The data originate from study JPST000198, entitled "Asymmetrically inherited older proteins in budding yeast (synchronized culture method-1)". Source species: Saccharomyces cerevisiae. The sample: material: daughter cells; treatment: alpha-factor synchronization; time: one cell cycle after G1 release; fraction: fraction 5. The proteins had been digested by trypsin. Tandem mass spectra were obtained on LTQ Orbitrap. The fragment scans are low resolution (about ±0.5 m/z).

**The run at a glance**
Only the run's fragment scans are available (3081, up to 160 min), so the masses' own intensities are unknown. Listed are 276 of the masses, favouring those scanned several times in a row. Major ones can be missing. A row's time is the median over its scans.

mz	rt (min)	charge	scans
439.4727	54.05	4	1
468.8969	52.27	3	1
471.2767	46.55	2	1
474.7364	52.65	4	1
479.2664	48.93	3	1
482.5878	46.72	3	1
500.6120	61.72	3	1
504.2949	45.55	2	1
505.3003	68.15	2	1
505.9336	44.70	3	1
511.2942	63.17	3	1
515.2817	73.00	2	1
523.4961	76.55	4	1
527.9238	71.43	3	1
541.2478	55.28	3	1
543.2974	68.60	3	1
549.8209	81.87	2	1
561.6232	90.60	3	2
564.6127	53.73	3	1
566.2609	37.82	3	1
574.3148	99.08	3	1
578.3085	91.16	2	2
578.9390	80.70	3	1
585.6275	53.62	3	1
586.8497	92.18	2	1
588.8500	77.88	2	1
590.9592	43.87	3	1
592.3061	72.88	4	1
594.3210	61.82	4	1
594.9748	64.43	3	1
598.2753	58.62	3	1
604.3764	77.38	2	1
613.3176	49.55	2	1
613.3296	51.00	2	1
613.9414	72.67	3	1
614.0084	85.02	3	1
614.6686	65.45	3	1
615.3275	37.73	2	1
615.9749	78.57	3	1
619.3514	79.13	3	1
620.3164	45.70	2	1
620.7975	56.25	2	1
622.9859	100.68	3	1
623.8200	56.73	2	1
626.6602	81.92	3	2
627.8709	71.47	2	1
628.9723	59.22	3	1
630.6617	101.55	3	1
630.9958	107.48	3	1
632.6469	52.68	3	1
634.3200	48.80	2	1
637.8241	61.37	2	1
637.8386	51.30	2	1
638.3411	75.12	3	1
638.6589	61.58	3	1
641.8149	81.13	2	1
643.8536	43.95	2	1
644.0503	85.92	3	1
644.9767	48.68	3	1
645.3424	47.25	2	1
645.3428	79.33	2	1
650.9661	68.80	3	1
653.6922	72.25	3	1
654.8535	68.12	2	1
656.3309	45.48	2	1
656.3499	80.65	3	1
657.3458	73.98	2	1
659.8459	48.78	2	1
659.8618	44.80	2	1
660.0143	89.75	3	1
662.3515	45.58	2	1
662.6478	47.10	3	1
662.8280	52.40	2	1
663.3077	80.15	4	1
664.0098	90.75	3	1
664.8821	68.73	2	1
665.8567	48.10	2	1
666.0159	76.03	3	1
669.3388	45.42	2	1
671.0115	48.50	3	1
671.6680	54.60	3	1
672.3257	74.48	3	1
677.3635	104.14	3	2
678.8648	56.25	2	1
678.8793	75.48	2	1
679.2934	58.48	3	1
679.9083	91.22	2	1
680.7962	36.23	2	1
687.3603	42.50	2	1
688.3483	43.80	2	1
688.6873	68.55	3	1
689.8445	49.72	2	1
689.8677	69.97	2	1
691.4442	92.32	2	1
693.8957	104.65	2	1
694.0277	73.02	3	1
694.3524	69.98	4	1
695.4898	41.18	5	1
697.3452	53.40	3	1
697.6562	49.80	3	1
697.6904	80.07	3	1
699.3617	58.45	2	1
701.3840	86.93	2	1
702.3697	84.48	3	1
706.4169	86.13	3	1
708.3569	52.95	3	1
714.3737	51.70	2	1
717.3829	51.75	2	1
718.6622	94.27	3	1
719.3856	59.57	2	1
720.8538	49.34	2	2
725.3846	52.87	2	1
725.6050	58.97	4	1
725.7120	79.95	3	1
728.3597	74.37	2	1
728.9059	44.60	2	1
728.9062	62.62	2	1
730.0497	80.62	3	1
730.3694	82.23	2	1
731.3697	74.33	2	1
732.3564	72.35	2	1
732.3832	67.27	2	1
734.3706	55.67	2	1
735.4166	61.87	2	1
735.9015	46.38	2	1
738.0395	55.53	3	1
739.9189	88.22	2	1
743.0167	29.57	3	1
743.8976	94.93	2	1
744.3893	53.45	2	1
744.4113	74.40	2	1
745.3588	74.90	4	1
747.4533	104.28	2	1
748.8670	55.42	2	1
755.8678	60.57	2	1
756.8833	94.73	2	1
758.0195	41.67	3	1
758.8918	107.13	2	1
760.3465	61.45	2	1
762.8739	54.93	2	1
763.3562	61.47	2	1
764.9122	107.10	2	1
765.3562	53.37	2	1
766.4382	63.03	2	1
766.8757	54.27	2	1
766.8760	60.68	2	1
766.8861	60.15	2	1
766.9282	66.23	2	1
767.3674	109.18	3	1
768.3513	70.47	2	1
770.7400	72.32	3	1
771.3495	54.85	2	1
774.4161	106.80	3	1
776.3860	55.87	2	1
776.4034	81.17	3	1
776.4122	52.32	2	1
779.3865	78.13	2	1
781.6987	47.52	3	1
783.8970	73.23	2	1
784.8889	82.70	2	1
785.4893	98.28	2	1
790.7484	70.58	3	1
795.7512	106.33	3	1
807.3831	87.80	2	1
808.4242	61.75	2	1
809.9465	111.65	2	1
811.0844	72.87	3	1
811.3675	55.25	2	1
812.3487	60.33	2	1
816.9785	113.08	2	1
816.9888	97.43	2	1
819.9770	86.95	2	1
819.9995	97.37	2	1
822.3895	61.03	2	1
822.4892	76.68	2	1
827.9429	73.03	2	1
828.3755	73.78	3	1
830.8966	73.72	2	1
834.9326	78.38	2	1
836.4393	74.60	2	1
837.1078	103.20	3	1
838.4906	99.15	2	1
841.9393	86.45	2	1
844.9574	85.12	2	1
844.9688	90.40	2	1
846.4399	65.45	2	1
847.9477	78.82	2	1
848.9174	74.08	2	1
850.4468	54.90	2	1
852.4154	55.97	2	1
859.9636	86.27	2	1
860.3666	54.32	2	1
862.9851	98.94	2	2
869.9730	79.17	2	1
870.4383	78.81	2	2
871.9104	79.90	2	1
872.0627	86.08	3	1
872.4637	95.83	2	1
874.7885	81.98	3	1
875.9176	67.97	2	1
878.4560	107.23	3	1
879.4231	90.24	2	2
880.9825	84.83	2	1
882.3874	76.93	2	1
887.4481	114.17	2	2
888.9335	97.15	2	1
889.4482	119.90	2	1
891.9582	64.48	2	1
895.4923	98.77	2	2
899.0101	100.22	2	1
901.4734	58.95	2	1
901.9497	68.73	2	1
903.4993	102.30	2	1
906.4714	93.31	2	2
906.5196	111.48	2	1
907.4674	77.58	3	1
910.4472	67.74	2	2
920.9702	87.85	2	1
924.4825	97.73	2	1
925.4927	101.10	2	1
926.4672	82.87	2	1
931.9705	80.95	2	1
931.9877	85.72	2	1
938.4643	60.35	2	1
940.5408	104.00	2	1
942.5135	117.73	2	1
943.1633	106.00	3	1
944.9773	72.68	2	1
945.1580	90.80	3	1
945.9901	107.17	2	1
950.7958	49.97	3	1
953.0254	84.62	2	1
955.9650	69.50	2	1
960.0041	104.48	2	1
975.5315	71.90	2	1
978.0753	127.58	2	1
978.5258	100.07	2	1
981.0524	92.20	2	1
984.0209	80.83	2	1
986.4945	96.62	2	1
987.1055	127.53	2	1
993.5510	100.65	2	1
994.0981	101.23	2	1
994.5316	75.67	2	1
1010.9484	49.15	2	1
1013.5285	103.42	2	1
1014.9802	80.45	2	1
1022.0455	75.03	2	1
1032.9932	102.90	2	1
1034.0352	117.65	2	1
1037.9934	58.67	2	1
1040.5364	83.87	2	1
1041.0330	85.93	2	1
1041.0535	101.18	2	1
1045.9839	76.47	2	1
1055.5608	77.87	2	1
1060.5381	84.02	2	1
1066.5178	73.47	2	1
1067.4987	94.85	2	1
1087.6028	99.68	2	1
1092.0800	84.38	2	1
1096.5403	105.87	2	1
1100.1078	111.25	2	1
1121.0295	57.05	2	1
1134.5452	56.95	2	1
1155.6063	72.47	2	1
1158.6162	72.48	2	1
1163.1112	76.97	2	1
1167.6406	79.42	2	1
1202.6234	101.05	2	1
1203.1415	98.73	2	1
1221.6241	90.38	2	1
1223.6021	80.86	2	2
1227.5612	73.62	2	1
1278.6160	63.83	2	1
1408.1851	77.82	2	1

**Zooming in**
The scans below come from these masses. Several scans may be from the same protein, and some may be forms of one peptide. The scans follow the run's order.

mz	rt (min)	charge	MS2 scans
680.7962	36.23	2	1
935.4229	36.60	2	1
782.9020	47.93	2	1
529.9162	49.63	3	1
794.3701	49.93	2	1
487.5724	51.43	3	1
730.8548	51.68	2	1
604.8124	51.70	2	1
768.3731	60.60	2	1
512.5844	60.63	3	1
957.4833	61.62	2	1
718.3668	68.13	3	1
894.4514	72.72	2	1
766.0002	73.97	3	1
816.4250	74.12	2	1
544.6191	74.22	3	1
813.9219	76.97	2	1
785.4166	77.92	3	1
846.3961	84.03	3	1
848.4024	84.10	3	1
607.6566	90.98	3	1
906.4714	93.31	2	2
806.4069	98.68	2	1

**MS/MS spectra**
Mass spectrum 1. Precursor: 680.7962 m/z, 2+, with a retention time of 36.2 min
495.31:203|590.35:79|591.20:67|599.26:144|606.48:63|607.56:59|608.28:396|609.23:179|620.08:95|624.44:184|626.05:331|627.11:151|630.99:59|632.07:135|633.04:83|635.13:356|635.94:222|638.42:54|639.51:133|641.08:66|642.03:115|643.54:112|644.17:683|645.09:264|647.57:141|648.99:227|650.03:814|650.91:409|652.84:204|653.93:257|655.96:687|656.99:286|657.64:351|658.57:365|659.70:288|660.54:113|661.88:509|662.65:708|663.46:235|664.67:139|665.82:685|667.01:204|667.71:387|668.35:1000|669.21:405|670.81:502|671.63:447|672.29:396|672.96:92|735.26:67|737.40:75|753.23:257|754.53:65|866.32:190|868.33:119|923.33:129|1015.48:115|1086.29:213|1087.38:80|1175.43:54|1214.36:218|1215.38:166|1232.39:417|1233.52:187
Rank 1: KGC(+57.02)FDEEGYQK
Probability: 99%
Lower-ranked matches: none
Annotated peaks:
m/z 495.31: y4
m/z 624.44: y5
m/z 753.23: y6
m/z 868.33: y7
m/z 1015.48: y8
m/z 1175.43: y9
m/z 1232.39: y10
m/z 608.28: b5
m/z 737.40: b6
m/z 866.32: b7
m/z 923.33: b8
m/z 1086.29: b9
m/z 1214.36: b10
m/z 735.26: y6-H2O
m/z 590.35: b5-H2O
m/z 609.23: b5 13C
m/z 1087.38: b9 13C
m/z 1215.38: b10 13C
m/z 1233.52: y10 13C

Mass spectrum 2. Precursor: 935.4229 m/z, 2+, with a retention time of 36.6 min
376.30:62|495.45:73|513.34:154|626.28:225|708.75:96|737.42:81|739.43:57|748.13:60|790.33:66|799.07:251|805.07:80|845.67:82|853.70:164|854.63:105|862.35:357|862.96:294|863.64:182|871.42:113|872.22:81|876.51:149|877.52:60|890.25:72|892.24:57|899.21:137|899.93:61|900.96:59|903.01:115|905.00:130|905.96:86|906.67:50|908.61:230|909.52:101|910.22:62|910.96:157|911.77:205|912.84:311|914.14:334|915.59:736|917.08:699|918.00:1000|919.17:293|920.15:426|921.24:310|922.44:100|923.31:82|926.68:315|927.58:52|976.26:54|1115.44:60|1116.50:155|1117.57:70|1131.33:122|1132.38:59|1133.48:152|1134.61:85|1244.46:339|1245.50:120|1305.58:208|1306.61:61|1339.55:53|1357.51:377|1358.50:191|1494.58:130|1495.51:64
Rank 1: GSEYQGDQEHIIHNDK
Probability: 99%
Lower-ranked matches: none
Annotated peaks:
m/z 376.30: y3
m/z 513.34: y4
m/z 626.28: y5
m/z 739.43: y6
m/z 876.51: y7
m/z 1133.48: y9
m/z 1305.58: y11
m/z 799.07: y13(2+)
m/z 863.64: y14(2+)
m/z 737.42: b7
m/z 1131.33: b10
m/z 1244.46: b11
m/z 1357.51: b12
m/z 1494.58: b13
m/z 862.35: b15(2+)
m/z 1115.44: y9-H2O
m/z 1116.50: y9-NH3
m/z 976.26: b9-H2O
m/z 1339.55: b12-H2O
m/z 926.68: parent-H2O(2+)
m/z 877.52: y7 13C
m/z 1117.57: y9-NH3 13C
m/z 1132.38: b10 13C
m/z 1134.61: y9 13C
m/z 1245.50: b11 13C
m/z 1306.61: y11 13C
m/z 1358.50: b12 13C
m/z 1495.51: b13 13C

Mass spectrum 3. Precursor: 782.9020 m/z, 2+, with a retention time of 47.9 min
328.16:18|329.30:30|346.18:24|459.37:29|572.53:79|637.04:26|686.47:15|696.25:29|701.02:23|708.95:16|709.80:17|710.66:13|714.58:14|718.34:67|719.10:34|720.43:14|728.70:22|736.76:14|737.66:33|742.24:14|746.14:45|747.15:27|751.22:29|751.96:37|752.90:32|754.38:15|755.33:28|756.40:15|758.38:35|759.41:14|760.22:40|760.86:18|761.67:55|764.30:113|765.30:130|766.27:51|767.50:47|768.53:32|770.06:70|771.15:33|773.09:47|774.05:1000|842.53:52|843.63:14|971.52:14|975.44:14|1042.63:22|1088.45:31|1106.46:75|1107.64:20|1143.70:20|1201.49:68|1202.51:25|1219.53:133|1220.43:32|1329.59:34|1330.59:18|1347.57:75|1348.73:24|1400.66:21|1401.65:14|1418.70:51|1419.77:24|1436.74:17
Rank 1: EYETAERNIIQAK
Probability: 99%
Lower-ranked matches: none
Annotated peaks:
m/z 346.18: y3
m/z 459.37: y4
m/z 842.53: y7
m/z 1042.63: y9
m/z 1143.70: y10
m/z 718.34: y12(2+)
m/z 1106.46: b9
m/z 1219.53: b10
m/z 1347.57: b11
m/z 975.44: b8-H2O
m/z 1088.45: b9-H2O
m/z 1201.49: b10-H2O
m/z 1329.59: b11-H2O
m/z 1400.66: b12-H2O
m/z 774.05: parent-H2O(2+)
m/z 843.63: y7 13C
m/z 1107.64: b9 13C
m/z 1220.43: b10 13C
m/z 1348.73: b11 13C

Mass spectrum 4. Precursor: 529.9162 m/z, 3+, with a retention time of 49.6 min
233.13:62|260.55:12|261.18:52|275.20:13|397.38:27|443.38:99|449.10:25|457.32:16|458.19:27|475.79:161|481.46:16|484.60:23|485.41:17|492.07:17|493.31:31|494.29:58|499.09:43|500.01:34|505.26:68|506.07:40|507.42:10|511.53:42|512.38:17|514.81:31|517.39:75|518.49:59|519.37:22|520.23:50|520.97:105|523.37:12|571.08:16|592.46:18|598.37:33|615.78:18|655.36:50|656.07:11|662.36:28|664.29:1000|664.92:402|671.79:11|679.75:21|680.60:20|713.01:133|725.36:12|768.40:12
Rank 1: YPPGFYTGADDEKK
Probability: 90%
Lower-ranked matches: none
Annotated peaks:
m/z 664.29: y12(2+)
m/z 443.38: y12(3+)
m/z 713.01: y13(2+)
m/z 475.79: y13(3+)
m/z 261.18: b2
m/z 233.13: a2

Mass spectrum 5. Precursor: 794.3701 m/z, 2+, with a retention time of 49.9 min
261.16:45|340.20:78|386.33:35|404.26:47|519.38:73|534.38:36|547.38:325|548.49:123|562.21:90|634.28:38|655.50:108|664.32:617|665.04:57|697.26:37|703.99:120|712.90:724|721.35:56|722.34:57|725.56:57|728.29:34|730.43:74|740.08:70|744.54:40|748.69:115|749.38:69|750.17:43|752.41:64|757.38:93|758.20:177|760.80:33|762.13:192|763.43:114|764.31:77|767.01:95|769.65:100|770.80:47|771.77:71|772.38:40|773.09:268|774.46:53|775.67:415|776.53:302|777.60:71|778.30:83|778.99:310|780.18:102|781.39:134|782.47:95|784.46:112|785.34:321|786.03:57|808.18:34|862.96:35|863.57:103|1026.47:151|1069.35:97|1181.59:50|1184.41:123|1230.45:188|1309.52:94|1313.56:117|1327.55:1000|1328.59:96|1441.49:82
Same neutral mass as scan 4, in a different charge state and at about the same time. The peaks in common include scan 4's b2, y12(2+) and y13(2+).
Rank 1: YPPGFYTGADDEKK
Probability: 99%
Lower-ranked matches: none
Annotated peaks:
m/z 404.26: y3
m/z 519.38: y4
m/z 634.28: y5
m/z 762.13: y7
m/z 863.57: y8
m/z 1026.47: y9
m/z 1230.45: y11
m/z 1327.55: y12
m/z 664.32: y12(2+)
m/z 712.90: y13(2+)
m/z 261.16: b2
m/z 562.21: b5
m/z 1069.35: b10
m/z 1184.41: b11
m/z 1313.56: b12
m/z 1441.49: b13
m/z 1309.52: y12-H2O
m/z 655.50: y12-H2O(2+)
m/z 703.99: y13-H2O(2+)
m/z 340.20: b3-H2O
m/z 808.18: b7-H2O
m/z 534.38: a5
m/z 697.26: a6
m/z 785.34: parent-H2O(2+)
m/z 1328.59: y12 13C

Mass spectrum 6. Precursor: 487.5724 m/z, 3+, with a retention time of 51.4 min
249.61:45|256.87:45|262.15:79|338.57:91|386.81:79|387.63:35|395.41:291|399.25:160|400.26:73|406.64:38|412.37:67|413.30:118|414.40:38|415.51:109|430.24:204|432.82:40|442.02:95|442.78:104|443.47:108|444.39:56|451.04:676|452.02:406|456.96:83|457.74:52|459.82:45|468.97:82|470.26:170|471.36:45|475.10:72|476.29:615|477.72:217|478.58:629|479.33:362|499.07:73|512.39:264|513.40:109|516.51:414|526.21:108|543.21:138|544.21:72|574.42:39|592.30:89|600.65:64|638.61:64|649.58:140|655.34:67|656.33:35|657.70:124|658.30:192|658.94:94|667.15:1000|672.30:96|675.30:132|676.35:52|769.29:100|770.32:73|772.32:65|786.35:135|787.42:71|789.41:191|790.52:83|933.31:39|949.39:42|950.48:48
Rank 1: KGEDIENYIHDK
Probability: 99%
Lower-ranked matches: none
Annotated peaks:
m/z 262.15: y2
m/z 399.25: y3
m/z 512.39: y4
m/z 675.30: y5
m/z 789.41: y6
m/z 395.41: y6(2+)
m/z 459.82: y7(2+)
m/z 516.51: y8(2+)
m/z 667.15: y11(2+)
m/z 430.24: b4
m/z 543.21: b5
m/z 672.30: b6
m/z 786.35: b7
m/z 949.39: b8
m/z 526.21: b5-NH3
m/z 655.34: b6-NH3
m/z 657.70: b11(2+) or y11-H2O(2+)
m/z 513.40: y4 13C
m/z 656.33: b6-NH3 13C
m/z 676.35: y5 13C
m/z 787.42: b7 13C
m/z 790.52: y6 13C

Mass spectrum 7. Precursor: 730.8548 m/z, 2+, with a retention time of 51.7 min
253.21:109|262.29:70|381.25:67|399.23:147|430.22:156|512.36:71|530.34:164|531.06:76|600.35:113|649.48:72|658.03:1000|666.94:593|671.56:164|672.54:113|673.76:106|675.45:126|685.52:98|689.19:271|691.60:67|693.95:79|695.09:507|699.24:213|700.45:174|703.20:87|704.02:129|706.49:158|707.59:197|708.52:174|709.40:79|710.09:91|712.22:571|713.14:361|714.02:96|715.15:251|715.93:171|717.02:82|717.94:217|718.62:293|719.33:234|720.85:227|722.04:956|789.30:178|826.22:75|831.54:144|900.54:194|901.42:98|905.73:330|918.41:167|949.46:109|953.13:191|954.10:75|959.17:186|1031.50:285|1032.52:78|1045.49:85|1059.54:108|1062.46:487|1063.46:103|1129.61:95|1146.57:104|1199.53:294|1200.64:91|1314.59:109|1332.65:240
The same neutral mass as scan 6, in a different charge state and at about the same time. Recurring here: scan 6's b4, b8, y2, y3, y4, y5, y6 and y11(2+).
Rank 1: KGEDIENYIHDK
Probability: 99%
Lower-ranked matches: none
Annotated peaks:
m/z 262.29: y2
m/z 399.23: y3
m/z 512.36: y4
m/z 675.45: y5
m/z 789.30: y6
m/z 918.41: y7
m/z 1031.50: y8
m/z 1146.57: y9
m/z 1332.65: y11
m/z 666.94: y11(2+)
m/z 430.22: b4
m/z 949.46: b8
m/z 1062.46: b9
m/z 1199.53: b10
m/z 600.35: b10(2+)
m/z 1314.59: b11
m/z 381.25: y3-H2O
m/z 1045.49: b9-NH3
m/z 658.03: b11(2+) or y11-H2O(2+)
m/z 722.04: parent-H2O(2+)
m/z 1032.52: y8 13C
m/z 1063.46: b9 13C
m/z 1200.64: b10 13C

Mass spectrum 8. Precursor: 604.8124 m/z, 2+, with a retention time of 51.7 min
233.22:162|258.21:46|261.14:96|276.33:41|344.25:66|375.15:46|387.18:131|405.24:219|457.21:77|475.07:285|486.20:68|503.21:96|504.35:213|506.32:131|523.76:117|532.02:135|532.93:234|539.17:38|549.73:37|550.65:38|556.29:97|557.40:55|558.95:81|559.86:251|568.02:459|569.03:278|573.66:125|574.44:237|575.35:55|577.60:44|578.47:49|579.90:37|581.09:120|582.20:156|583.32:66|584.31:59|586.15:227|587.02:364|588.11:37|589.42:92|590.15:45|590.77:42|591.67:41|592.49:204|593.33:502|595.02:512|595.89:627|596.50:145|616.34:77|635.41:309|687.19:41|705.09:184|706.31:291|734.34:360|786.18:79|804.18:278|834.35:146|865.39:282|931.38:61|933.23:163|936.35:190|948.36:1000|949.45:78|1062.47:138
Rank 1: FINQLSTEEK
Probability: 99%
Lower-ranked matches: none
Annotated peaks:
m/z 276.33: y2
m/z 405.24: y3
m/z 506.32: y4
m/z 593.33: y5
m/z 706.31: y6
m/z 834.35: y7
m/z 948.36: y8
m/z 261.14: b2
m/z 375.15: b3
m/z 503.21: b4
m/z 616.34: b5
m/z 804.18: b7
m/z 933.23: b8
m/z 1062.47: b9
m/z 258.21: y2-H2O
m/z 387.18: y3-H2O
m/z 931.38: y8-NH3
m/z 486.20: b4-NH3
m/z 233.22: a2
m/z 475.07: a4 or y8(2+)
m/z 595.89: parent-H2O(2+)
m/z 949.45: y8 13C

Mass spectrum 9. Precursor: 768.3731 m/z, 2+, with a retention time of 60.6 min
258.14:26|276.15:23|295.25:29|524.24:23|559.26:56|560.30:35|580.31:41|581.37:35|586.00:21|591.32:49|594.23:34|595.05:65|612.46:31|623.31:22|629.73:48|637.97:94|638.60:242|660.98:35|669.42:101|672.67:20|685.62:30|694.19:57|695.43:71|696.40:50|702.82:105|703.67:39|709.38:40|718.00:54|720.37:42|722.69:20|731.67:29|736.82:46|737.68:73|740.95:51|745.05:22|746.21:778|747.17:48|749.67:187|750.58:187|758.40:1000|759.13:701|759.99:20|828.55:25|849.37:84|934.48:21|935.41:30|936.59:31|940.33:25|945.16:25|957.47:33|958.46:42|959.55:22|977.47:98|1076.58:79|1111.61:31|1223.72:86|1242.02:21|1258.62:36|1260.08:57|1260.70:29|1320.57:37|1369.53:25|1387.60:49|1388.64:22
Rank 1: TPNFVKEEWEEK
Probability: 99%
Lower-ranked matches: none
Annotated peaks:
m/z 276.15: y2
m/z 591.32: y4
m/z 720.37: y5
m/z 849.37: y6
m/z 977.47: y7
m/z 1076.58: y8
m/z 1223.72: y9
m/z 612.46: y9(2+)
m/z 718.00: y11(2+)
m/z 559.26: b5
m/z 1260.70: b10
m/z 258.14: y2-H2O
m/z 1320.57: y10-NH3
m/z 295.25: b3-H2O
m/z 669.42: b6-H2O or y10(2+)
m/z 759.13: parent-H2O(2+)

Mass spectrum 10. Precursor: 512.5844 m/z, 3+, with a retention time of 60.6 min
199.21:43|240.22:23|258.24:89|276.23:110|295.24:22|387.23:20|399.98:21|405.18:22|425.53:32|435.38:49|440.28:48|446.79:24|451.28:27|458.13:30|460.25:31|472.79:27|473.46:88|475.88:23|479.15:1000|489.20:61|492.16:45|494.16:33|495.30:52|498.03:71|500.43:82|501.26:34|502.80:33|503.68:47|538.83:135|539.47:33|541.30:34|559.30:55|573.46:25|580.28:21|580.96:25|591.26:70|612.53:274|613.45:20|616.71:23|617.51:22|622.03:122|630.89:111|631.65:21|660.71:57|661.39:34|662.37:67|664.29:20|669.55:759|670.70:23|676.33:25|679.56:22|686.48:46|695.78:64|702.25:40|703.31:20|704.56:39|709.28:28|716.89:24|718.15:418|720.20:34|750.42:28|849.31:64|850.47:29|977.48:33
The same neutral mass as scan 9, in a different charge state and at about the same time. Shared peaks include scan 9's b5, y2, y4, y5, y6, y7, y9(2+) and y11(2+).
Rank 1: TPNFVKEEWEEK
Probability: 99%
Lower-ranked matches: none
Annotated peaks:
m/z 276.23: y2
m/z 405.18: y3
m/z 591.26: y4
m/z 720.20: y5
m/z 849.31: y6
m/z 977.48: y7
m/z 538.83: y8(2+)
m/z 612.53: y9(2+)
m/z 669.55: y10(2+)
m/z 718.15: y11(2+)
m/z 479.15: y11(3+)
m/z 199.21: b2
m/z 460.25: b4
m/z 559.30: b5
m/z 473.46: b8(2+)
m/z 630.89: b10(2+)
m/z 258.24: y2-H2O
m/z 387.23: y3-H2O
m/z 541.30: b5-H2O
m/z 622.03: b10-H2O(2+)
m/z 850.47: y6 13C

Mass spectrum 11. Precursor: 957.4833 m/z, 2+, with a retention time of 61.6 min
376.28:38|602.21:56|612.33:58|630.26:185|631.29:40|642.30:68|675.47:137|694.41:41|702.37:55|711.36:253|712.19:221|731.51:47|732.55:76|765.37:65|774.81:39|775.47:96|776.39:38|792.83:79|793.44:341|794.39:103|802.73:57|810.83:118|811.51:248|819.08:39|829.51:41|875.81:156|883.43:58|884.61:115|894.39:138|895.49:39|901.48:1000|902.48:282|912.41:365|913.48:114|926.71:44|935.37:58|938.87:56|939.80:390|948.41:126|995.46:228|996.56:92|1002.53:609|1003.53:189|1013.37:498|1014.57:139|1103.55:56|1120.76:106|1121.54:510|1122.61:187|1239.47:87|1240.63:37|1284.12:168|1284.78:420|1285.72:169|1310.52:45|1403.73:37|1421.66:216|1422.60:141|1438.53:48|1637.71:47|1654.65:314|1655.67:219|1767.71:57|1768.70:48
Rank 1: YETVHYLTPEAQTDIK(+6.02)
Probability: 80%
Lower-ranked matches: none
Annotated peaks:
m/z 1121.54: y10
m/z 1284.78: y11
m/z 1421.66: y12
m/z 711.36: y12(2+)
m/z 811.51: y14(2+)
m/z 875.81: y15(2+)
m/z 630.26: b5
m/z 793.44: b6
m/z 1103.55: y10-H2O
m/z 1403.73: y12-H2O
m/z 702.37: y12-H2O(2+)
m/z 376.28: b3-H2O
m/z 612.33: b5-H2O
m/z 775.47: b6-H2O
m/z 602.21: a5
m/z 765.37: a6
m/z 948.41: parent-H2O(2+)
m/z 631.29: b5 13C
m/z 776.39: b6-H2O 13C
m/z 794.39: b6 13C
m/z 1122.61: y10 13C
m/z 1285.72: y11 13C
m/z 1422.60: y12 13C

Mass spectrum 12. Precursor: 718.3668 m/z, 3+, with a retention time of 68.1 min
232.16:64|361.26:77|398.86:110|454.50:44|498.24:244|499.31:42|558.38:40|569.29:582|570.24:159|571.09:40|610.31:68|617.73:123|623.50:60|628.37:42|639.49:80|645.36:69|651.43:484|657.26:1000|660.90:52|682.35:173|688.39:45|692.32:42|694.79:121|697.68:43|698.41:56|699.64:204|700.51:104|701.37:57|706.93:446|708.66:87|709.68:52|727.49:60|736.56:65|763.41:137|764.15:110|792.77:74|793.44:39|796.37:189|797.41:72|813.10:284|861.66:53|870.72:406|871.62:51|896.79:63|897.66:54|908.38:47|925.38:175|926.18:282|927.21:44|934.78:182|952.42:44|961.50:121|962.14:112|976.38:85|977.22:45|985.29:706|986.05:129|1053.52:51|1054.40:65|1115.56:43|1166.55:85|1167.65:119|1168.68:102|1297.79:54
Rank 1: ALTQDVKEETLENIAHEGR
Probability: 99%
Lower-ranked matches: none
Annotated peaks:
m/z 232.16: y2
m/z 361.26: y3
m/z 498.24: y4
m/z 569.29: y5
m/z 682.35: y6
m/z 796.37: y7
m/z 398.86: y7(2+)
m/z 925.38: y8
m/z 699.64: y12(2+)
m/z 763.41: y13(2+)
m/z 813.10: y14(2+)
m/z 870.72: y15(2+)
m/z 934.78: y16(2+)
m/z 985.29: y17(2+)
m/z 657.26: y17(3+)
m/z 694.79: y18(3+)
m/z 628.37: b6
m/z 1115.56: b10
m/z 558.38: b10(2+)
m/z 736.56: b13(2+)
m/z 961.50: b17(2+)
m/z 908.38: y8-NH3
m/z 610.31: b6-H2O
m/z 727.49: b13-H2O(2+)
m/z 952.42: b17-H2O(2+)
m/z 499.31: y4 13C
m/z 797.41: y7 13C

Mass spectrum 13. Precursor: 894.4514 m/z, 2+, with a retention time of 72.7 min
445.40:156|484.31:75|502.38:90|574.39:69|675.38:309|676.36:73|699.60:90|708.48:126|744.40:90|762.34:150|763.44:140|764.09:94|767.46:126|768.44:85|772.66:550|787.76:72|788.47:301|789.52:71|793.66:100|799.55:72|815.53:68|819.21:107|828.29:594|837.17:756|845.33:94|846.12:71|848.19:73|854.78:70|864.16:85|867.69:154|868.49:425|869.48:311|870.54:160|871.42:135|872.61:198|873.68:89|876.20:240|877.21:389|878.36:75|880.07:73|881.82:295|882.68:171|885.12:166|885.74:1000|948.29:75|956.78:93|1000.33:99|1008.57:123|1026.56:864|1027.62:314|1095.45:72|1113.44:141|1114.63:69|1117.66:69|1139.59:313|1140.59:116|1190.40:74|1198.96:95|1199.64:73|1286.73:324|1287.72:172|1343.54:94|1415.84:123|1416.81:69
Rank 1: DEKEFLHTITEQAAR
Probability: 99%
Lower-ranked matches: none
Annotated peaks:
m/z 574.39: y5
m/z 675.38: y6
m/z 788.47: y7
m/z 1026.56: y9
m/z 1139.59: y10
m/z 1286.73: y11
m/z 1415.84: y12
m/z 708.48: y12(2+)
m/z 772.66: y13(2+)
m/z 837.17: y14(2+)
m/z 502.38: b4
m/z 762.34: b6
m/z 1113.44: b9
m/z 1343.54: b11
m/z 1008.57: y9-H2O
m/z 484.31: b4-H2O
m/z 744.40: b6-H2O
m/z 1095.45: b9-H2O
m/z 445.40: y4 or y8(2+)
m/z 885.74: parent-H2O(2+)
m/z 676.36: y6 13C
m/z 789.52: y7 13C
m/z 1027.62: y9 13C
m/z 1114.63: b9 13C
m/z 1140.59: y10 13C
m/z 1287.72: y11 13C
m/z 1416.81: y12 13C

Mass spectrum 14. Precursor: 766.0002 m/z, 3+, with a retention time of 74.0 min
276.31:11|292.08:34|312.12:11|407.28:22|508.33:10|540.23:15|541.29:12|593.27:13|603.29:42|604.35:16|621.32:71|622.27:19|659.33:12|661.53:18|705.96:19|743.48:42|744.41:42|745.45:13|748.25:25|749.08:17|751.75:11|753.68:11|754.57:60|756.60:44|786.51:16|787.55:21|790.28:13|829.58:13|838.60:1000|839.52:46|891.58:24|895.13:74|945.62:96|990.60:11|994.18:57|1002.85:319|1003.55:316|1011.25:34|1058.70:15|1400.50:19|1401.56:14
Rank 1: YQDTIPAWC(+57.02)THIC(+57.02)C(+57.02)VDEK
Probability: 99%
Lower-ranked matches: none
Annotated peaks:
m/z 754.57: y11(2+)
m/z 838.60: y13(2+)
m/z 945.62: y15(2+)
m/z 1002.85: y16(2+)
m/z 292.08: b2
m/z 407.28: b3
m/z 621.32: b5
m/z 1011.25: b16(2+)
m/z 994.18: y16-H2O(2+)
m/z 603.29: b5-H2O
m/z 604.35: b5-H2O 13C
m/z 622.27: b5 13C

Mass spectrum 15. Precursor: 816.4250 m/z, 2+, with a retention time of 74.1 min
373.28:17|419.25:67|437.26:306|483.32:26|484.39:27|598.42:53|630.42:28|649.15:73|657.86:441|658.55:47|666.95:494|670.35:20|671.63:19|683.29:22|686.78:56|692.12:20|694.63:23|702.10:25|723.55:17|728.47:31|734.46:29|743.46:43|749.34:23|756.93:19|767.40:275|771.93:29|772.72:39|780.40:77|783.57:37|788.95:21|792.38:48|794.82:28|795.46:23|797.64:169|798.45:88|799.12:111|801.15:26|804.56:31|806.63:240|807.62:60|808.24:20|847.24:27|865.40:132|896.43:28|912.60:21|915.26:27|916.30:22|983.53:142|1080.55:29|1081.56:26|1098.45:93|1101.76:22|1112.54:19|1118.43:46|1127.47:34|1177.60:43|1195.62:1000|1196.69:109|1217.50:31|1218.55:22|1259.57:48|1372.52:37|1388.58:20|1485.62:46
Rank 1: WLHPDSEPPAELLK
Probability: 99%
Lower-ranked matches: none
Annotated peaks:
m/z 373.28: y3
m/z 670.35: y6
m/z 767.40: y7
m/z 896.43: y8
m/z 983.53: y9
m/z 1098.45: y10
m/z 1195.62: y11
m/z 598.42: y11(2+)
m/z 666.95: y12(2+)
m/z 437.26: b3
m/z 865.40: b7
m/z 1259.57: b11
m/z 1372.52: b12
m/z 1485.62: b13
m/z 484.39: y4-H2O
m/z 1080.55: y10-H2O
m/z 1177.60: y11-H2O
m/z 657.86: y12-H2O(2+)
m/z 419.25: b3-H2O
m/z 1112.54: b10-H2O
m/z 1196.69: y11 13C

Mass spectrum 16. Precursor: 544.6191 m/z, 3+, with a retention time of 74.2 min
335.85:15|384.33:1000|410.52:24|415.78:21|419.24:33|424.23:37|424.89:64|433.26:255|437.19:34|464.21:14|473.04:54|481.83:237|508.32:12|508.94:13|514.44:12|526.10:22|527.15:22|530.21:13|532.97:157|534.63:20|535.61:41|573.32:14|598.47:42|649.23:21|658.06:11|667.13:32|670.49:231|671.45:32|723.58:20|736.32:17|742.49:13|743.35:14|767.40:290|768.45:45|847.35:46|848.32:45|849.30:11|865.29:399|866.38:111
Same neutral mass as scan 15, at another charge and at about the same time. Shared peaks include that scan's b3, b7, y6, y7 and y11(2+).
Rank 1: WLHPDSEPPAELLK
Probability: 99%
Lower-ranked matches: none
Annotated peaks:
m/z 670.49: y6
m/z 767.40: y7
m/z 384.33: y7(2+)
m/z 598.47: y11(2+)
m/z 723.58: y13(2+)
m/z 437.19: b3
m/z 649.23: b5
m/z 865.29: b7
m/z 433.26: b7(2+)
m/z 481.83: b8(2+)
m/z 419.24: b3-H2O
m/z 847.35: b7-H2O
m/z 424.23: b7-H2O(2+)
m/z 671.45: y6 13C
m/z 768.45: y7 13C
m/z 866.38: b7 13C

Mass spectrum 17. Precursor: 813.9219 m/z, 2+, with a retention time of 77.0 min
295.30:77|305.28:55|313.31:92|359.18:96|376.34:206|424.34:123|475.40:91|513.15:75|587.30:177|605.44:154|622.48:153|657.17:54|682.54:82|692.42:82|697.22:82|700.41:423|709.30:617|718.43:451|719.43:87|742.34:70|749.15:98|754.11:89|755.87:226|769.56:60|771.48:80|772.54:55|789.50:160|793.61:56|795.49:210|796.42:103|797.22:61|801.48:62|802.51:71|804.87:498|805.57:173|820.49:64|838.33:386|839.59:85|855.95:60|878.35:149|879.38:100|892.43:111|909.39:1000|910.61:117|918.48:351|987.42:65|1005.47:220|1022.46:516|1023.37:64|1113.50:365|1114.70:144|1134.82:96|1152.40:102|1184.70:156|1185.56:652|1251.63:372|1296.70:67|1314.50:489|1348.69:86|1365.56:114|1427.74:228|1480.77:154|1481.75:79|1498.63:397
Rank 1: KAIEYIAESFVNDK
Probability: 99%
Lower-ranked matches: none
Annotated peaks:
m/z 376.34: y3
m/z 475.40: y4
m/z 622.48: y5
m/z 709.30: y6
m/z 838.33: y7
m/z 909.39: y8
m/z 1022.46: y9
m/z 1185.56: y10
m/z 1314.50: y11
m/z 1427.74: y12
m/z 1498.63: y13
m/z 313.31: b3
m/z 605.44: b5
m/z 718.43: b6
m/z 789.50: b7
m/z 918.48: b8
m/z 1005.47: b9
m/z 1251.63: b11
m/z 1365.56: b12
m/z 1480.77: b13
m/z 359.18: y3-NH3
m/z 820.49: y7-H2O
m/z 892.43: y8-NH3
m/z 1296.70: y11-H2O
m/z 295.30: b3-H2O
m/z 424.34: b4-H2O
m/z 587.30: b5-H2O
m/z 700.41: b6-H2O
m/z 771.48: b7-H2O
m/z 987.42: b9-H2O
m/z 1348.69: b12-NH3
m/z 804.87: parent-H2O(2+)
m/z 719.43: b6 13C
m/z 1023.37: y9 13C

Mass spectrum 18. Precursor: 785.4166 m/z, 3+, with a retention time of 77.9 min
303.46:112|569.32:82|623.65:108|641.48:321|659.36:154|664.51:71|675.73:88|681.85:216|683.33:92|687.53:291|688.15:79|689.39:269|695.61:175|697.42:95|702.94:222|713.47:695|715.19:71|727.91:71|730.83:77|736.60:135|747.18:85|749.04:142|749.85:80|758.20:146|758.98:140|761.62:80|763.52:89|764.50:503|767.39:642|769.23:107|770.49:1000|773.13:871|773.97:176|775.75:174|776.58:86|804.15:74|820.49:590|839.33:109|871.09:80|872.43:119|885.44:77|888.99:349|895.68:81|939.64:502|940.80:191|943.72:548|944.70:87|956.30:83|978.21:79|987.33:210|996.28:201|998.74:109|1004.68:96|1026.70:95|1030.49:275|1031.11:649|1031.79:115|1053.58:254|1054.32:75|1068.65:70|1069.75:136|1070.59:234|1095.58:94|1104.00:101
Rank 1: FTDLTHPELIETQGLQIDRK
Probability: 99%
Lower-ranked matches: none
Annotated peaks:
m/z 659.36: y5
m/z 820.49: y14(2+)
m/z 888.99: y15(2+)
m/z 939.64: y16(2+)
m/z 996.28: y17(2+)
m/z 664.51: y17(3+)
m/z 1053.58: y18(2+)
m/z 702.94: y18(3+)
m/z 1104.00: y19(2+)
m/z 715.19: b6
m/z 1026.70: b18(2+)

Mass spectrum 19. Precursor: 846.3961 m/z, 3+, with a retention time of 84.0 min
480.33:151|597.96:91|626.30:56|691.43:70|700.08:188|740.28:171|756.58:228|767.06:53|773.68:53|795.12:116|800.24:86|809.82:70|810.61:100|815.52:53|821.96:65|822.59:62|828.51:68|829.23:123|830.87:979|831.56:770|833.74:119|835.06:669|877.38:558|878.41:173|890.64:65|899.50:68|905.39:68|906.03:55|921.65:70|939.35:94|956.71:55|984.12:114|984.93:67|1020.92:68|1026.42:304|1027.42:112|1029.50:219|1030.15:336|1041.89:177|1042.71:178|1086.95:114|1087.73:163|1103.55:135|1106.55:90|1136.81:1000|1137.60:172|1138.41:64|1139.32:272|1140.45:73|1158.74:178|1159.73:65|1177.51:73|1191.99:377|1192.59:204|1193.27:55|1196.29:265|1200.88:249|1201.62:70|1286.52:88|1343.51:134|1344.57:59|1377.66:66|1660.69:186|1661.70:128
Rank 1: HQVDFIHPGYGFLSENSEFADK
Probability: 99%
Lower-ranked matches: none
Annotated peaks:
m/z 480.33: y4
m/z 939.35: y8
m/z 1026.42: y9
m/z 1286.52: y11
m/z 1343.51: y12
m/z 1660.69: y15
m/z 830.87: y15(2+)
m/z 899.50: y16(2+)
m/z 1086.95: y19(2+)
m/z 1136.81: y20(2+)
m/z 1200.88: y21(2+)
m/z 740.28: b6
m/z 877.38: b7
m/z 597.96: b10(2+)
m/z 626.30: b11(2+)
m/z 700.08: b12(2+)
m/z 756.58: b13(2+)
m/z 800.24: b14(2+)
m/z 921.65: b16(2+)
m/z 1196.29: b21(2+)
m/z 821.96: y15-H2O(2+)
m/z 1177.51: b10-NH3
m/z 1029.50: y18(2+) or b18(2+)
m/z 1191.99: y21-H2O(2+) or y21-NH3(2+)
m/z 878.41: b7 13C
m/z 1027.42: y9 13C
m/z 1344.57: y12 13C
m/z 1661.70: y15 13C

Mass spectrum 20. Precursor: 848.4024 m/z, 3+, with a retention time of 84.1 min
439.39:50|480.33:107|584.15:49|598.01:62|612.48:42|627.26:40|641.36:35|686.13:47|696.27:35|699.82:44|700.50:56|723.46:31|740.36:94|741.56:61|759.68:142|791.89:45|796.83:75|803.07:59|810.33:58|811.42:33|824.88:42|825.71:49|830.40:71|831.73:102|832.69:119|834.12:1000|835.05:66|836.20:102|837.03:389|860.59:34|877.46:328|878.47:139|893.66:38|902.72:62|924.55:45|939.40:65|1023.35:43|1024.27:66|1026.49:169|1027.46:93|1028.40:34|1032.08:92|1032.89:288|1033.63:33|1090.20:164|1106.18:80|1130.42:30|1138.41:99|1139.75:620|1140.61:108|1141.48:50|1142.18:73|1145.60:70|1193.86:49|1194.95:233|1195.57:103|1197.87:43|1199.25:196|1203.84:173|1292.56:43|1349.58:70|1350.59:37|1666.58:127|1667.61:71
Against scan 19, the neutral mass is about 6.02 Da heavier. The peaks in common include scan 19's b6, b7, b10(2+) and b12(2+). Moved by the same mass, divided by the ion's charge: that scan's y11 to 1292.56, y12 to 1349.58, y15 to 1666.58, y15(2+) to 834.12, y16(2+) to 902.72.
Rank 1: HQVDFIHPGYGFLSENSEFADK(+6.02)
Probability: 99%
Lower-ranked matches: none
Annotated peaks:
m/z 1145.60: y10
m/z 1292.56: y11
m/z 1349.58: y12
m/z 1666.58: y15
m/z 834.12: y15(2+)
m/z 902.72: y16(2+)
m/z 1032.89: y18(2+)
m/z 1090.20: y19(2+)
m/z 1139.75: y20(2+)
m/z 1203.84: y21(2+)
m/z 480.33: b4
m/z 627.26: b5
m/z 740.36: b6
m/z 877.46: b7
m/z 439.39: b7(2+)
m/z 598.01: b10(2+)
m/z 699.82: b12(2+)
m/z 1138.41: b20(2+)
m/z 759.68: b20(3+)
m/z 723.46: b6-NH3
m/z 878.47: b7 13C
m/z 1350.59: y12 13C
m/z 1667.61: y15 13C

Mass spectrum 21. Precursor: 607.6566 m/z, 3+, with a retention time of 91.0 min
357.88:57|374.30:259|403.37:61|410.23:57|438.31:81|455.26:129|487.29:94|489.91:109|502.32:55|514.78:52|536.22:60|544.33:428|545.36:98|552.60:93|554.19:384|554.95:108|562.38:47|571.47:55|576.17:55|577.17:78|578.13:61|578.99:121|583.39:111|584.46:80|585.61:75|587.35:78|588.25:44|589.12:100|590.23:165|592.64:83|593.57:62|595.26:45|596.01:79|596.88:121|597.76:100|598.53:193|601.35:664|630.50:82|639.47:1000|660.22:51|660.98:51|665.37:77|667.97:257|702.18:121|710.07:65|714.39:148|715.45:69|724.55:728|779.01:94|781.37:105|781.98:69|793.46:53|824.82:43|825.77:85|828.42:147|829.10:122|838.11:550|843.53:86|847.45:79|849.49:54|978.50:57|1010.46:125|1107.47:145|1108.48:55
Rank 1: DGRPLYFEELGGINLK
Probability: 99%
Lower-ranked matches: none
Annotated peaks:
m/z 374.30: y3
m/z 487.29: y4
m/z 544.33: y5
m/z 601.35: y6
m/z 714.39: y7
m/z 357.88: y7(2+)
m/z 843.53: y8
m/z 849.49: b7
m/z 978.50: b8
m/z 489.91: b8(2+)
m/z 1107.47: b9
m/z 554.19: b9(2+)
m/z 639.47: b11(2+)
m/z 667.97: b12(2+)
m/z 724.55: b13(2+)
m/z 781.37: b14(2+)
m/z 838.11: b15(2+)
m/z 583.39: y6-H2O
m/z 630.50: b11-H2O(2+)
m/z 829.10: b15-H2O(2+)
m/z 545.36: y5 13C
m/z 715.45: y7 13C
m/z 1108.48: b9 13C

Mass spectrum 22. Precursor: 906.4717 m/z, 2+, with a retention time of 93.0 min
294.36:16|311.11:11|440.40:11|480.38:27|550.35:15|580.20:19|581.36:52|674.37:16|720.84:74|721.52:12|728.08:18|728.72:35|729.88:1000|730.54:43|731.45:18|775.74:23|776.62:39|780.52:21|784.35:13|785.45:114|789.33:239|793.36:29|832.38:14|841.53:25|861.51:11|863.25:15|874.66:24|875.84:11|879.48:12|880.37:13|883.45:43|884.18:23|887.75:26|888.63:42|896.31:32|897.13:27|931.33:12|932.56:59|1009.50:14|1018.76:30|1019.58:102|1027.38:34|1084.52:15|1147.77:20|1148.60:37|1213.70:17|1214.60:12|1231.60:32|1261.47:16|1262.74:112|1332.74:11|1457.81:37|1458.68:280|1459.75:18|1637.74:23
Rank 1: LEISRDGGPRANEELR
Probability: 85%
Lower-ranked matches: none
Annotated peaks:
m/z 728.72: y13(2+)
m/z 785.45: y14(2+)
m/z 1637.74: b15
m/z 776.62: y14-H2O(2+)
m/z 581.36: b5-H2O

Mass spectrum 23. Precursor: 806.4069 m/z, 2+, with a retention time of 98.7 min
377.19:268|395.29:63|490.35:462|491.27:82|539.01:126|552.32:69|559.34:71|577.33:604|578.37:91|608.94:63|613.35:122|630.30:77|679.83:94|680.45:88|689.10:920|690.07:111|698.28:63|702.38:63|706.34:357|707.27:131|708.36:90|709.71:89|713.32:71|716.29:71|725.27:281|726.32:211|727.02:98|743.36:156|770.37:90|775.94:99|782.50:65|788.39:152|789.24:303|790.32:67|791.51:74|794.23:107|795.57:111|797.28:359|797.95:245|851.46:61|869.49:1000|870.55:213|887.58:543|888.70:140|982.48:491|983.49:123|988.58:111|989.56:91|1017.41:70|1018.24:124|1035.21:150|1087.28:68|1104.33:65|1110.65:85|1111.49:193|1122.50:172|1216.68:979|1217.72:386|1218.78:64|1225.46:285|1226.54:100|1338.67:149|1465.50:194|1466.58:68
Rank 1: WSINEIYESPFVK
Probability: 99%
Lower-ranked matches: none
Annotated peaks:
m/z 490.35: y4
m/z 577.33: y5
m/z 706.34: y6
m/z 869.49: y7
m/z 982.48: y8
m/z 1111.49: y9
m/z 1225.46: y10
m/z 1338.67: y11
m/z 713.32: y12(2+)
m/z 630.30: b5
m/z 743.36: b6
m/z 1122.50: b9
m/z 559.34: y5-H2O
m/z 851.46: y7-H2O
m/z 725.27: b6-H2O
m/z 1017.41: b8-H2O
m/z 1104.33: b9-H2O
m/z 613.35: y10(2+) or b5-NH3
m/z 797.28: parent-H2O(2+)
m/z 491.27: y4 13C
m/z 578.37: y5 13C
m/z 707.27: y6 13C
m/z 870.55: y7 13C
m/z 983.49: y8 13C
m/z 1226.54: y10 13C

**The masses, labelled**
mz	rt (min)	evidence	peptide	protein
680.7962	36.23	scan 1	KGC(+57.02)FDEEGYQK	DYS1
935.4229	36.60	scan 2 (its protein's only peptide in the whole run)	GSEYQGDQEHIIHNDK	UTP15 (rests on one peptide)
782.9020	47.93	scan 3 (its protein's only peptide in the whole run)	EYETAERNIIQAK	RPL7A (or a close relative) (rests on one peptide)
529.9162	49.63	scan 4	YPPGFYTGADDEKK	GRE3
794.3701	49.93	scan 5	YPPGFYTGADDEKK	GRE3
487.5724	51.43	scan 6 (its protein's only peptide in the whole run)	KGEDIENYIHDK	FAA3 (rests on one peptide)
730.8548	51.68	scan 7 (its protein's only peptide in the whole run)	KGEDIENYIHDK	FAA3 (rests on one peptide)
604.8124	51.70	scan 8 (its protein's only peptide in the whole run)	FINQLSTEEK	TMA108 (rests on one peptide)
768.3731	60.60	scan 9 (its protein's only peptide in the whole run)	TPNFVKEEWEEK	ACF2 (rests on one peptide)
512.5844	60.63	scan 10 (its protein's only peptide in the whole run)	TPNFVKEEWEEK	ACF2 (rests on one peptide)
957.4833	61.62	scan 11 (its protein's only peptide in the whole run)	YETVHYLTPEAQTDIK(+6.02) (uncertain)	DRE2, if the peptide is right (rests on one peptide)
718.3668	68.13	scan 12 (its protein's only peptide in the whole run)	ALTQDVKEETLENIAHEGR	ABP140 (rests on one peptide)
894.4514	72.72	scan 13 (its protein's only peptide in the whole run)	DEKEFLHTITEQAAR	NIC96 (rests on one peptide)
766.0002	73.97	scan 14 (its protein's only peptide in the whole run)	YQDTIPAWC(+57.02)THIC(+57.02)C(+57.02)VDEK	YDR061W (rests on one peptide)
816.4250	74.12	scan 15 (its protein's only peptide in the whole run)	WLHPDSEPPAELLK	TSR4 (rests on one peptide)
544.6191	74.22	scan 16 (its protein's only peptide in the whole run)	WLHPDSEPPAELLK	TSR4 (rests on one peptide)
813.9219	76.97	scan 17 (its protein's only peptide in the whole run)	KAIEYIAESFVNDK	LIA1 (rests on one peptide)
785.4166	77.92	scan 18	FTDLTHPELIETQGLQIDRK	BMS1
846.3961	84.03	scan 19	HQVDFIHPGYGFLSENSEFADK	PYC1
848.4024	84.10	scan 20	HQVDFIHPGYGFLSENSEFADK(+6.02)	PYC1
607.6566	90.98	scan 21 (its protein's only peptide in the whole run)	DGRPLYFEELGGINLK	YKL091C (rests on one peptide)
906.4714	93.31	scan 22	LEISRDGGPRANEELR	-
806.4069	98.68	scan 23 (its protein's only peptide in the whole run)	WSINEIYESPFVK	PRR1 (rests on one peptide)